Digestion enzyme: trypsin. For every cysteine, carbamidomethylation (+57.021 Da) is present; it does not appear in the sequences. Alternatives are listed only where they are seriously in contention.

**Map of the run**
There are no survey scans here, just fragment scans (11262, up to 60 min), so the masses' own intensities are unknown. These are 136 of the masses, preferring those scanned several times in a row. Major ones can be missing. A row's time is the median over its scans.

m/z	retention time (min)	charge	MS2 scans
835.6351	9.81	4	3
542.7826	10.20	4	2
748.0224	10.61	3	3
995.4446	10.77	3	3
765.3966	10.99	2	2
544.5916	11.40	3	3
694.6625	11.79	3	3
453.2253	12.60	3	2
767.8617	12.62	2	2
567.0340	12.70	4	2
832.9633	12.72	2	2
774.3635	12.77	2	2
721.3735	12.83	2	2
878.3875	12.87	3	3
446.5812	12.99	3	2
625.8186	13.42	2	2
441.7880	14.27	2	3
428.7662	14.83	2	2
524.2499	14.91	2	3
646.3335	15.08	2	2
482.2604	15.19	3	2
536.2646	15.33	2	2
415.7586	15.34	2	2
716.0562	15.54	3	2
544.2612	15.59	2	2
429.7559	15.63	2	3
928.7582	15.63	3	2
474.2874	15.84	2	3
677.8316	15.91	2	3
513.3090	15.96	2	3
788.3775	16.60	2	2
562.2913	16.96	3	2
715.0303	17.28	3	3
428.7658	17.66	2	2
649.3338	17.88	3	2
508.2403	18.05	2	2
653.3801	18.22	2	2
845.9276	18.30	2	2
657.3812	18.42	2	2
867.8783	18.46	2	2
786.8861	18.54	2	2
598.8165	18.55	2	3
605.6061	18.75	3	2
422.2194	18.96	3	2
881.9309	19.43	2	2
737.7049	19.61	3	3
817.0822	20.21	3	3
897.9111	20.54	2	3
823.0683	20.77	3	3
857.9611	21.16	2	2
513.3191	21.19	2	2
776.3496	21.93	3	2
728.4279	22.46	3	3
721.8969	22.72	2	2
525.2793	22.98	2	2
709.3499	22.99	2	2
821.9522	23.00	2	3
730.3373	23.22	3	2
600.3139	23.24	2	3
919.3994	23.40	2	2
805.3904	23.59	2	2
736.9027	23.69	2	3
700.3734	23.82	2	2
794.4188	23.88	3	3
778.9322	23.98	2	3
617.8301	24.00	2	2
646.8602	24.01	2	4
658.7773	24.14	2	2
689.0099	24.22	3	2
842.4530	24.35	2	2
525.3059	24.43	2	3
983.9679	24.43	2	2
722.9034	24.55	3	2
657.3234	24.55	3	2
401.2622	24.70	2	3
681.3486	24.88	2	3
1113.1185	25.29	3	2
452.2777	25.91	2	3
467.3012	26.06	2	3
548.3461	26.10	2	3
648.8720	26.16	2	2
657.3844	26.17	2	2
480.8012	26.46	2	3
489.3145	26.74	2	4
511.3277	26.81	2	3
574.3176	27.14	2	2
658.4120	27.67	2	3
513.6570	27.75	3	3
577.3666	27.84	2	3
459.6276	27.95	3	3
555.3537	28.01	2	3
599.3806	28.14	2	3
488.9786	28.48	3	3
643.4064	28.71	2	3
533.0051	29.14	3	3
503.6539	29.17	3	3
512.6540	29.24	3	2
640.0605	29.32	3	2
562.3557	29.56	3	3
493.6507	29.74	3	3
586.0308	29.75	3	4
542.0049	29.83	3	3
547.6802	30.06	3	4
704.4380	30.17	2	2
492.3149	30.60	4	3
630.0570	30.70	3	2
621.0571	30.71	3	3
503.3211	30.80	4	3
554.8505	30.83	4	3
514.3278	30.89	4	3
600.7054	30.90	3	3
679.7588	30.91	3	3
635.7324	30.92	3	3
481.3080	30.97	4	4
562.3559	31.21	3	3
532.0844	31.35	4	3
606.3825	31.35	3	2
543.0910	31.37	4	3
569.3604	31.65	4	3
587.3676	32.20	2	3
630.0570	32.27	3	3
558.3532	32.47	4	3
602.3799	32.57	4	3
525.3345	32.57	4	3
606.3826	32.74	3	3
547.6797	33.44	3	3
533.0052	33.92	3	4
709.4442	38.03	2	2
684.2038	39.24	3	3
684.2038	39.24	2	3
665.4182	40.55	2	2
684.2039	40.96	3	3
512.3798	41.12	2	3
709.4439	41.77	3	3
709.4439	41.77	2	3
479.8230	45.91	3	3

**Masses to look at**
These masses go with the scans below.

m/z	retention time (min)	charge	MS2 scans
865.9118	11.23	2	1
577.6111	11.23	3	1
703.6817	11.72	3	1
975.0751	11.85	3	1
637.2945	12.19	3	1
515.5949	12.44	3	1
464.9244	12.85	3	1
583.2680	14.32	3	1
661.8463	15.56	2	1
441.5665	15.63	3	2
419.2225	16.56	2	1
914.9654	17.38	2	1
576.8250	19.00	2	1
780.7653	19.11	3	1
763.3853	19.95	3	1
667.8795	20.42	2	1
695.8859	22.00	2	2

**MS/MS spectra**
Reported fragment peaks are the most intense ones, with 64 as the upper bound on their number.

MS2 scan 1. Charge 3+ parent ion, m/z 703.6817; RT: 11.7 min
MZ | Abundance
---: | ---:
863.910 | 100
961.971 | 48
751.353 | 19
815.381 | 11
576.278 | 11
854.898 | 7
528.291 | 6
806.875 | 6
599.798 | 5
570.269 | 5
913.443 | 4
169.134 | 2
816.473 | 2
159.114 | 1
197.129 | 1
Top candidate: SVPVPQTSDREAGQEPQGAR (prob. 90%)
Peak assignments: a2 at 159.114, VP-CO internal at 169.134, VP internal at 197.129, y5 at 528.291, y11 2+ at 599.798, y14 2+ at 751.353, y15-NH3 2+ at 806.875, y15 2+ at 815.381, y16-H2O 2+ at 854.898, y16 2+ at 863.910, y9 at 913.443, y18 2+ at 961.971

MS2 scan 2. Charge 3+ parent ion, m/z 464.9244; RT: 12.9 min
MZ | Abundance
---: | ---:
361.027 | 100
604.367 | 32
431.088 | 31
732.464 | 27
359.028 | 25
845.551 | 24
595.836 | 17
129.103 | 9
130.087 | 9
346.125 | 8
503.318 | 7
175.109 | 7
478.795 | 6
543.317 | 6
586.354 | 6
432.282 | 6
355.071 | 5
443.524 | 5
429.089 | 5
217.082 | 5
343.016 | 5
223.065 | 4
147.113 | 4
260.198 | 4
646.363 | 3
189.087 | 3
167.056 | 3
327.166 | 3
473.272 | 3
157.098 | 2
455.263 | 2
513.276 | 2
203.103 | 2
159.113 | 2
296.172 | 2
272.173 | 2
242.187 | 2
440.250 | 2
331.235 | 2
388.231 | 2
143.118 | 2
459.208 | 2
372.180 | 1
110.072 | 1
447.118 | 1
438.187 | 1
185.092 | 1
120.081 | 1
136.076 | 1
Top candidate: TTSEELKTATALK (prob. 99%)
Peak assignments: y1-H2O at 129.103, y1-NH3 at 130.087, y1 at 147.113, a2 at 175.109, b2-H2O at 185.092, TS internal at 189.087, b2 at 203.103, SE internal at 217.082, y2-H2O at 242.187, y2 at 260.198, y3 at 331.235, SEE internal at 346.125, EEL internal at 372.180, y4 at 432.282, SEEL internal at 459.208, y9-H2O 2+ at 478.795, y5 at 503.318, y10-H2O 2+ at 543.317, y6-H2O at 586.354, y11 2+ at 595.836, y6 at 604.367, y12 2+ at 646.363, y7 at 732.464, y8 at 845.551

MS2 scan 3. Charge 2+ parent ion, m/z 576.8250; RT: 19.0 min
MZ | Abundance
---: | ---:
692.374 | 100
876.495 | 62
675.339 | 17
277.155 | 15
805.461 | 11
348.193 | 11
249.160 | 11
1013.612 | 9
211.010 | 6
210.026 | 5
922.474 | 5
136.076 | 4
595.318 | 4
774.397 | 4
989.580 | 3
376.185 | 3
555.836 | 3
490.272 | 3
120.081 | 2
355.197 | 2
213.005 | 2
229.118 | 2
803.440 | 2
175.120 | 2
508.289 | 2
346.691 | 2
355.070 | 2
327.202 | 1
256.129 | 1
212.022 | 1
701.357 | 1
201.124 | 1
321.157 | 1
Top candidate: YLAIPSAVYR (prob. 99%)
Peak assignments: Imm-Y at 136.076, y1 at 175.120, a2 at 249.160, PSA internal at 256.129, b2 at 277.155, y2-NH3 at 321.157, y6 2+ at 346.691, b3 at 348.193, PSAV internal at 355.197, y4 at 508.289, y5 at 595.318, y6 at 692.374, y7 at 805.461, y8 at 876.495, y9 at 989.580

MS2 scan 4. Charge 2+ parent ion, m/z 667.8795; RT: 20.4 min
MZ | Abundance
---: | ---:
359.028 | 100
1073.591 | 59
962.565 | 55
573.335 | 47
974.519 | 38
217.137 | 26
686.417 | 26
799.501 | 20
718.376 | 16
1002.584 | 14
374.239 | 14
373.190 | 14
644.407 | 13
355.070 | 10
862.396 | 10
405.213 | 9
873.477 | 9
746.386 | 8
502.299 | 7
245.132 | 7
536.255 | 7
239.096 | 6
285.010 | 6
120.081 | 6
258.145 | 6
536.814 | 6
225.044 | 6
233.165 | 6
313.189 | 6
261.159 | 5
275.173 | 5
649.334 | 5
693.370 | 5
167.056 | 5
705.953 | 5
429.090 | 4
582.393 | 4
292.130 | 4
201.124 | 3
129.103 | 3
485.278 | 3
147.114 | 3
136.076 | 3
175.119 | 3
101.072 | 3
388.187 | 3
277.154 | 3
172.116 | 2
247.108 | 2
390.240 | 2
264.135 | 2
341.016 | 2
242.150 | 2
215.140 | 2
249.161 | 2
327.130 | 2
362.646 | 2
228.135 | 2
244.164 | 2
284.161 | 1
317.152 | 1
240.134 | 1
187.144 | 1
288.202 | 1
Top candidate: MIQYLLAQVQK (prob. 99%)
Peak assignments: Imm-Q at 101.072, y1-H2O at 129.103, Imm-Y at 136.076, y1 at 147.114, a2 at 217.137, QV internal at 228.135, IQ internal at 242.150, b2 at 245.132, YL-CO internal at 249.161, y2-NH3 at 258.145, QY-CO internal at 264.135, y2 at 275.173, YL internal at 277.154, QY internal at 292.130, LAQ internal at 313.189, b3 at 373.190, y3 at 374.239, YLL internal at 390.240, IQY internal at 405.213, y4-NH3 at 485.278, y4 at 502.299, b4 at 536.255, y5 at 573.335, b5 at 649.334, y6 at 686.417, y7 at 799.501, y8 at 962.565, y9-NH3 at 1073.591

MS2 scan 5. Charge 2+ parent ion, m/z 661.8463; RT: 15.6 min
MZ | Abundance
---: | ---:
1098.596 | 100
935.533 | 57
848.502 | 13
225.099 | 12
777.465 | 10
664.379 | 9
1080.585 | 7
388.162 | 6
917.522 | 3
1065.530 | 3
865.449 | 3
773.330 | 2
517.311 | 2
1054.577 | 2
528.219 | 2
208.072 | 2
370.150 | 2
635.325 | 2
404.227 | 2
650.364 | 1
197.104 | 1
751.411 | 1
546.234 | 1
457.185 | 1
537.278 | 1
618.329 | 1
Top candidate: SHYSAIFITQR (prob. 99%)
Peak assignments: a2 at 197.104, b2 at 225.099, b3-H2O at 370.150, b3 at 388.162, y3 at 404.227, b4-H2O at 457.185, y4 at 517.311, b5-H2O at 528.219, b5 at 546.234, y10 2+ at 618.329, y5 at 664.379, y6 at 777.465, y7 at 848.502, y8-H2O at 917.522, y8 at 935.533, y9-H2O at 1080.585, y9 at 1098.596
Likely interfering peptide: EEAENTLQSFR, 2+, precursor 662.31. Ions: y4 at 537.278, y5 at 650.364, y6 at 751.411, y7 at 865.449, y9 at 1065.530

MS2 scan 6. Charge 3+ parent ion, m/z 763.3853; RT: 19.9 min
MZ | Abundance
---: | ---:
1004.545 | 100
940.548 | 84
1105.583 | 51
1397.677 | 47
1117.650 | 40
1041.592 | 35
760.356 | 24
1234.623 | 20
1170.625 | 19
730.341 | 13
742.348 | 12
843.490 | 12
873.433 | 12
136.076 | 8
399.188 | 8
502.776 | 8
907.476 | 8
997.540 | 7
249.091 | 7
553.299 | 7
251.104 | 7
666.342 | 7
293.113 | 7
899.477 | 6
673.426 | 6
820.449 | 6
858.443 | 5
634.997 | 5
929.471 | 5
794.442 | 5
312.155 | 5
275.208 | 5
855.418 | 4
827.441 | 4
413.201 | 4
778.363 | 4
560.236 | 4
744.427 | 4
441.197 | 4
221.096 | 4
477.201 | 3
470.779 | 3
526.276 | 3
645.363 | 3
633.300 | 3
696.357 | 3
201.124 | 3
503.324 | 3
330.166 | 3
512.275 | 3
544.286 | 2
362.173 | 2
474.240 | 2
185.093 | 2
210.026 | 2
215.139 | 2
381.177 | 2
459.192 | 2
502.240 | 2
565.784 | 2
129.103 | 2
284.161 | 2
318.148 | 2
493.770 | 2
Top candidate: M[Oxidation]TLDTLSIYETPSM[Oxidation]GLLDKK (prob. 99%)
Peak assignments: y1-H2O at 129.103, Imm-Y at 136.076, b2-CH4SO at 185.093, LS internal at 201.124, TL internal at 215.139, a2 at 221.096, b2 at 249.091, y2 at 275.208, YE internal at 293.113, TLD-H2O internal at 312.155, M[Oxidation]GL internal at 318.148, TLD internal at 330.166, b3 at 362.173, b4-CH4SO at 413.201, b4-H2O at 459.192, y9-CH4SO 2+ at 470.779, b4 at 477.201, y9-H2O 2+ at 493.770, y9 2+ at 502.776, y4 at 503.324, y10-H2O 2+ at 544.286, y10 2+ at 553.299, b5-H2O at 560.236, y6 at 673.426, b7-H2O at 760.356, b7 at 778.363, y7 at 820.449, y8-CH4SO at 843.490, b8-H2O at 873.433, y8 at 907.476, y9-CH4SO at 940.548, y9 at 1004.545, y10-CH4SO at 1041.592, y10 at 1105.583, y11 at 1234.623, y12 at 1397.677

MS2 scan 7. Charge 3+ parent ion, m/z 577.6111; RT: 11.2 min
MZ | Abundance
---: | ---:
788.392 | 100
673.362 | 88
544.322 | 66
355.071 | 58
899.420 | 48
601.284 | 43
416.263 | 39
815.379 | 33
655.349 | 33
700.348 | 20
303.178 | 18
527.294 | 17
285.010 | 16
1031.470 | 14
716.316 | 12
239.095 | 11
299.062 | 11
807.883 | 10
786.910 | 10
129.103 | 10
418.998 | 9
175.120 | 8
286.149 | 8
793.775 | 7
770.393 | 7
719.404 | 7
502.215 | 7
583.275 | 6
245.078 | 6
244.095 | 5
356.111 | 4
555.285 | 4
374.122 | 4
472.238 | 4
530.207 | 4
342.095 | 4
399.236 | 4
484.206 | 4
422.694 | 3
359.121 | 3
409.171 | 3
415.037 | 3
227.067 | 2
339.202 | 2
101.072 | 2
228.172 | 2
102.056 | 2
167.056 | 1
Top candidate: VKEDEVDQDEQIQR (prob. 99%)
Peak assignments: Imm-Q at 101.072, Imm-E at 102.056, y1 at 175.120, ED-H2O internal at 227.067, b2 at 228.172, DQ internal at 244.095, ED internal at 245.078, y2-NH3 at 286.149, y2 at 303.178, b3-H2O at 339.202, EDE-H2O internal at 356.111, DQD internal at 359.121, EDE internal at 374.122, y3-NH3 at 399.236, y3 at 416.263, b4 at 472.238, KEDE internal at 502.215, y4-NH3 at 527.294, y4 at 544.322, b5-H2O at 583.275, b5 at 601.284, y5-H2O at 655.349, y5 at 673.362, b6 at 700.348, y6 at 788.392, b7 at 815.379, y7-NH3 at 899.420, y8 at 1031.470

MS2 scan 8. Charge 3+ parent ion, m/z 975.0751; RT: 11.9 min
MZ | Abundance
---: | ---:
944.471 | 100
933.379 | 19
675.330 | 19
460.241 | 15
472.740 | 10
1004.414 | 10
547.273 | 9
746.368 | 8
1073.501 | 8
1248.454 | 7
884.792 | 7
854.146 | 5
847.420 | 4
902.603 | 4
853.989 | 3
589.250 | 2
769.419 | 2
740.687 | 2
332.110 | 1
Top candidate: KSDEESEGAAEDAETDDAEPTAGASPSEK (prob. 90%)
Peak assignments: SDE internal at 332.110, y4 at 460.241, y10 2+ at 472.740, y5 at 547.273, b5 at 589.250, y7 at 675.330, y8 at 746.368, y9 at 847.420, b9 at 933.379, y10 at 944.471, b10 at 1004.414, y11 at 1073.501

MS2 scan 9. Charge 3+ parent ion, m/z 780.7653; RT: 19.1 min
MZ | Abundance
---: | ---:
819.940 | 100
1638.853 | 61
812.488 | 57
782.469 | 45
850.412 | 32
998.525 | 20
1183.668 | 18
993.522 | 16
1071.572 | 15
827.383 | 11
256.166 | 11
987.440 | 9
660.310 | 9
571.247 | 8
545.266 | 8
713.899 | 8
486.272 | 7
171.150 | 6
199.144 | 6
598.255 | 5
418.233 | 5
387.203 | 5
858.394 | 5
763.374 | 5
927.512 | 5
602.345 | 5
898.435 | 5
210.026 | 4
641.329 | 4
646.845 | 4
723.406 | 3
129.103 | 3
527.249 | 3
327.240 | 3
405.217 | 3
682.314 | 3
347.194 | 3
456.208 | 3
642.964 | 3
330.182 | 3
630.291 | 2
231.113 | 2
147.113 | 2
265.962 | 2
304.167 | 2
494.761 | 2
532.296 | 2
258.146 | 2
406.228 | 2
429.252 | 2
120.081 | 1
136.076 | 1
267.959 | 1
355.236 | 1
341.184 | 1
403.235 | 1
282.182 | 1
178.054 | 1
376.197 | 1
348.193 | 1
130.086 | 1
Top candidate: VVGVFTVPDKDGKADPLALAAEK (prob. 99%)
Peak assignments: Imm-F at 120.081, y1-H2O at 129.103, y1-NH3 at 130.086, y1 at 147.113, a2 at 171.150, b2 at 199.144, b3 at 256.166, y2-H2O at 258.146, PLA internal at 282.182, GVF internal at 304.167, a4 at 327.240, VFT-H2O internal at 330.182, PDK internal at 341.184, y3 at 347.194, VFT internal at 348.193, b4 at 355.236, VGVF internal at 403.235, y4 at 418.233, PDKD internal at 456.208, y6 at 602.345, y13-NH3 2+ at 641.329, y14 2+ at 713.899, y8 at 812.488, y16 2+ at 819.940, y9 at 927.512, y19 2+ at 993.522, y21 2+ at 1071.572, y12 at 1183.668, y16 at 1638.853

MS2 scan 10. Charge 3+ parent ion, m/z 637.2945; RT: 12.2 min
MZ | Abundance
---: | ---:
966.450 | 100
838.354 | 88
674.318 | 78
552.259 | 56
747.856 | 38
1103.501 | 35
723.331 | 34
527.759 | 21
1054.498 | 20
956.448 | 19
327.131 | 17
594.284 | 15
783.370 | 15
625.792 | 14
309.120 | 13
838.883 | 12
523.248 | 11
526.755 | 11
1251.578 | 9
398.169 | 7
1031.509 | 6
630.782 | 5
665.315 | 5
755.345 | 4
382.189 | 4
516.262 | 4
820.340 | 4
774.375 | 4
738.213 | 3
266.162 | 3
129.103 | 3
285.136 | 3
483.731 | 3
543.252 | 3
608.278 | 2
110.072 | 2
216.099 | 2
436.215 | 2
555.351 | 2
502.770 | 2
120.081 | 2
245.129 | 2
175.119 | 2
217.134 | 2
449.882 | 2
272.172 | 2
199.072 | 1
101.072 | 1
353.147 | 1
Top candidate: ESQAFPFHKDEASSSSR (prob. 99%)
Peak assignments: Imm-Q at 101.072, Imm-H at 110.072, Imm-F at 120.081, y1 at 175.119, b2-H2O at 199.072, SQ internal at 216.099, FP-CO internal at 217.134, FP internal at 245.129, HK internal at 266.162, FH internal at 285.136, b3-H2O at 327.131, PFH internal at 382.189, b4-H2O at 398.169, y4 at 436.215, y9 2+ at 483.731, y5 at 523.248, b9-H2O 2+ at 527.759, y10-H2O 2+ at 543.252, y10 2+ at 552.259, y6 at 594.284, y11 2+ at 625.792, y12-H2O 2+ at 665.315, y12 2+ at 674.318, y7 at 723.331, y13 2+ at 747.856, y14 2+ at 783.370, y8-H2O at 820.340, y8 at 838.354, y15-NH3 2+ at 838.883, y9 at 966.450, y10 at 1103.501

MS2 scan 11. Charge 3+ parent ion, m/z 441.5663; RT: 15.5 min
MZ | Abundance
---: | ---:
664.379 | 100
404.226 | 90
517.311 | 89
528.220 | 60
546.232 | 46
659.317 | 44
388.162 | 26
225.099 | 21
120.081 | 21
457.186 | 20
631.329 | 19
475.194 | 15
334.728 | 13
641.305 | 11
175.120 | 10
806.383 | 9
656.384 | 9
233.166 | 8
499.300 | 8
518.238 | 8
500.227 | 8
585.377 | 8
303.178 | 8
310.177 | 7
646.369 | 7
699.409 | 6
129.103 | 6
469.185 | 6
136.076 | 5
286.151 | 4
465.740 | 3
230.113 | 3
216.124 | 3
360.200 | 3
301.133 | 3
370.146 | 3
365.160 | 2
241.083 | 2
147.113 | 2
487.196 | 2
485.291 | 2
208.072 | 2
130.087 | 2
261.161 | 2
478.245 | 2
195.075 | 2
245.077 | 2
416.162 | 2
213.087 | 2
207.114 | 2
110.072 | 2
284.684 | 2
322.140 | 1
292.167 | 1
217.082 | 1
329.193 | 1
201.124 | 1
Same neutral mass as scan 5, at another charge and at about the same time. The peaks in common include that scan's b2, b3, b5, y3, y4 and y5.
Top candidate: SHYSAIFITQR (prob. 99%)
Peak assignments: Imm-H at 110.072, Imm-F at 120.081, Imm-Y at 136.076, y1 at 175.120, b2 at 225.099, TQ internal at 230.113, IF-CO internal at 233.166, IF internal at 261.161, y2-NH3 at 286.151, y2 at 303.178, YSA internal at 322.140, b3 at 388.162, y3 at 404.226, b4-H2O at 457.186, b4 at 475.194, y4-H2O at 499.300, y4 at 517.311, a5 at 518.238, b5-H2O at 528.220, b5 at 546.232, b6-H2O at 641.305, y5-H2O at 646.369, b6 at 659.317, y5 at 664.379, b7 at 806.383

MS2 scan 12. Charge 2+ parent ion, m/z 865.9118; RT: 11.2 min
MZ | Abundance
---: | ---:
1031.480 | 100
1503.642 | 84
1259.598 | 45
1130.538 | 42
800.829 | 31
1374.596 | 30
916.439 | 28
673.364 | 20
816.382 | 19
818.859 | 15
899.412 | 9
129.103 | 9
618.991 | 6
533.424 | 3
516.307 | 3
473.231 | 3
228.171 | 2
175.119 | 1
Same neutral mass as scan 7, in a different charge state and at about the same time. Recurring here: that scan's b2, y1, y5 and y8.
Top candidate: VKEDEVDQDEQIQR (prob. 99%)
Peak assignments: y1 at 175.119, b2 at 228.171, y5 at 673.364, y13 2+ at 816.382, y7-NH3 at 899.412, y7 at 916.439, y8 at 1031.480, y9 at 1130.538, y10 at 1259.598, y11 at 1374.596, y12 at 1503.642

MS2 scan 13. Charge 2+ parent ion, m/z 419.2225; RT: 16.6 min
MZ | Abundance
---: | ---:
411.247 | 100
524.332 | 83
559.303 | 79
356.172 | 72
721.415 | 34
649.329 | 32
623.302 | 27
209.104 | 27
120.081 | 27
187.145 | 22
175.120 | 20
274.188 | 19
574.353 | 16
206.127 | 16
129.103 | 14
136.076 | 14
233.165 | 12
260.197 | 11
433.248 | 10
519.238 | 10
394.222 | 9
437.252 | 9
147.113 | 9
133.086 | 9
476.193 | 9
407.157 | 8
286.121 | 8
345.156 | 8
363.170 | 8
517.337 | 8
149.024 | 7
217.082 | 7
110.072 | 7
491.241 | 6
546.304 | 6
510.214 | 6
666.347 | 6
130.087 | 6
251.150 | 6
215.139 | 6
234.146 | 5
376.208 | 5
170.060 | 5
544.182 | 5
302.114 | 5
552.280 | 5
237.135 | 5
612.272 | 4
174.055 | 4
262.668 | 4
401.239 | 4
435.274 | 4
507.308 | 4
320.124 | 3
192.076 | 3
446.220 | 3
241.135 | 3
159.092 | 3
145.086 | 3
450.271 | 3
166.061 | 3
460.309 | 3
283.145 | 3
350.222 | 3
Top candidate: unidentified

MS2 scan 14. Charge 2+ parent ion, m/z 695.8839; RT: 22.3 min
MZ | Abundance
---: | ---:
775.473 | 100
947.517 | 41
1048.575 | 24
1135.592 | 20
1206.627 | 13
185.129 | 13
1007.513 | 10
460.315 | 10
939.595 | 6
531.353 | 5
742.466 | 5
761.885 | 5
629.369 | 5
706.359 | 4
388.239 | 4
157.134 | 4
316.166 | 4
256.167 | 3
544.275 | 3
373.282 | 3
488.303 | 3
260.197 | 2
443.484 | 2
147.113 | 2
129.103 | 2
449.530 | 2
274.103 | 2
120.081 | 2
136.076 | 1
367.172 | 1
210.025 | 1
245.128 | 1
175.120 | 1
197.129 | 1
Top candidate: LAASTGDPFASLLK (prob. 99%)
Peak assignments: Imm-F at 120.081, y1-H2O at 129.103, y1 at 147.113, a2 at 157.134, b2 at 185.129, PF internal at 245.128, b3 at 256.167, y2 at 260.197, TGD internal at 274.103, PFA internal at 316.166, y3 at 373.282, y7 2+ at 388.239, y4 at 460.315, y5 at 531.353, PFASLL internal at 629.369, y7 at 775.473, y9 at 947.517, y10 at 1048.575, y11 at 1135.592, y12 at 1206.627

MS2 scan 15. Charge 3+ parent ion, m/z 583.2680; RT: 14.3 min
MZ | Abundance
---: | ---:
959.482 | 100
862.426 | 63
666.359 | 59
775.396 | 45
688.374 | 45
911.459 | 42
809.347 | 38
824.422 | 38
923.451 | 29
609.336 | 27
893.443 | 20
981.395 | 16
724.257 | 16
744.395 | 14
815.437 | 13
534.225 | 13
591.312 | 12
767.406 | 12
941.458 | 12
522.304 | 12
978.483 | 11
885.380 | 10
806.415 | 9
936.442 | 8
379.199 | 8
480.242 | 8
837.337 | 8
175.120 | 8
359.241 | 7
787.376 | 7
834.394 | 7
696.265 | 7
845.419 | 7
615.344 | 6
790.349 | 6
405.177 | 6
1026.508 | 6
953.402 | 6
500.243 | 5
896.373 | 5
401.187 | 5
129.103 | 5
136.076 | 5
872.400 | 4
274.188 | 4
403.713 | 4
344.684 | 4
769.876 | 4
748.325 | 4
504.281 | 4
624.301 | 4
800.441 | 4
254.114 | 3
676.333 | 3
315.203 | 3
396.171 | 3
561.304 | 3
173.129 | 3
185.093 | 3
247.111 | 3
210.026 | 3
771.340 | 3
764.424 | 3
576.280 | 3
Top candidate: no confident match

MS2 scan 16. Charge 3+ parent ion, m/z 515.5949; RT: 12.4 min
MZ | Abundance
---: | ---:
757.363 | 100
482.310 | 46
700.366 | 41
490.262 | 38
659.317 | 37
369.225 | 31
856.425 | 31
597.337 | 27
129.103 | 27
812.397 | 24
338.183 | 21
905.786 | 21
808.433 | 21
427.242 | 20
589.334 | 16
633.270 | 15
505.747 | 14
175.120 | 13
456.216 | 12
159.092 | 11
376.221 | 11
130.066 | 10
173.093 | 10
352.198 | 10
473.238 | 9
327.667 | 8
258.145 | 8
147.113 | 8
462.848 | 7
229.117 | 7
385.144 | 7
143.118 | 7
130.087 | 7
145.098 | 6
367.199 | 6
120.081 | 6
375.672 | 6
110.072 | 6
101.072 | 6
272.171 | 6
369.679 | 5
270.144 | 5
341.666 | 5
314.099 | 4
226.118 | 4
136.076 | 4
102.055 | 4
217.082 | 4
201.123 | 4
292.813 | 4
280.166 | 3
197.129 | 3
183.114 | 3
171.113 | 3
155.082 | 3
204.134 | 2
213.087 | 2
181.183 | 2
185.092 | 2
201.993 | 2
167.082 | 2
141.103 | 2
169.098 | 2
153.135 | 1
Top candidate: no confident match

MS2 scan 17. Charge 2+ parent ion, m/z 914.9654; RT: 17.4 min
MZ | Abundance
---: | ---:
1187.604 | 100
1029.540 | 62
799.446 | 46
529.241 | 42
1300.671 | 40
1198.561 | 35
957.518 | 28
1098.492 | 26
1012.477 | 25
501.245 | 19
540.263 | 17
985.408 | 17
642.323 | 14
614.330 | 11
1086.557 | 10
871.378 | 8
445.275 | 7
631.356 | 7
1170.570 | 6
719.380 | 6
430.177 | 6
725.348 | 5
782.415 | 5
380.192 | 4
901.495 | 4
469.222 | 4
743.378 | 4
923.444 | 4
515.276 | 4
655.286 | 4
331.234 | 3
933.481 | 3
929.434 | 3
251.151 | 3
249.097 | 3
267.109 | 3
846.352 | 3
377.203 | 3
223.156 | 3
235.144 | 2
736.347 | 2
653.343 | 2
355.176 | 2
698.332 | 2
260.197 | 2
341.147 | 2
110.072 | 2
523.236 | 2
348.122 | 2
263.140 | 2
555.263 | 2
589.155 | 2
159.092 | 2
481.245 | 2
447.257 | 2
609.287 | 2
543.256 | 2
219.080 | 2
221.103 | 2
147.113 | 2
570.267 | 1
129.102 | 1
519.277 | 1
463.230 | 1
Top candidate: VYEHITEGTPAWNALK (prob. 99%)
Peak assignments: Imm-H at 110.072, y1-H2O at 129.102, y1 at 147.113, Imm-W at 159.092, HI-CO internal at 223.156, a2 at 235.144, EH-H2O internal at 249.097, HI internal at 251.151, y2 at 260.197, b2 at 263.140, EH internal at 267.109, y3 at 331.234, PAW internal at 355.176, EHI internal at 380.192, y4 at 445.275, PAWN internal at 469.222, a4 at 501.245, b4 at 529.241, YEHI internal at 543.256, b10-H2O 2+ at 555.263, y5-NH3 at 614.330, y5 at 631.356, b5 at 642.323, PAWNAL internal at 653.343, y13 2+ at 719.380, b6 at 743.378, y7-NH3 at 782.415, y7 at 799.446, b8 at 929.434, y9 at 957.518, b9-H2O at 1012.477, y10 at 1086.557, y11-NH3 at 1170.570, y11 at 1187.604, b11 at 1198.561

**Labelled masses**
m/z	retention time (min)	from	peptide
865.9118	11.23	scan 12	VKEDEVDQDEQIQR
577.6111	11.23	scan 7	VKEDEVDQDEQIQR
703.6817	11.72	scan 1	SVPVPQTSDREAGQEPQGAR
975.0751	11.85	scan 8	KSDEESEGAAEDAETDDAEPTAGASPSEK
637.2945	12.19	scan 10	ESQAFPFHKDEASSSSR
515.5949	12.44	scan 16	not assigned
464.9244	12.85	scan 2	TTSEELKTATALK
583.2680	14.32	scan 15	not assigned
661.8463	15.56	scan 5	SHYSAIFITQR
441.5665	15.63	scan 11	SHYSAIFITQR
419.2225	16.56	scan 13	not assigned
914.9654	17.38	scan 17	VYEHITEGTPAWNALK
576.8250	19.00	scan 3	YLAIPSAVYR
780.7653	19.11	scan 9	VVGVFTVPDKDGKADPLALAAEK
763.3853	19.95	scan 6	M[Oxidation]TLDTLSIYETPSM[Oxidation]GLLDKK
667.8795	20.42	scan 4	MIQYLLAQVQK
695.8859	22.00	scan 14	LAASTGDPFASLLK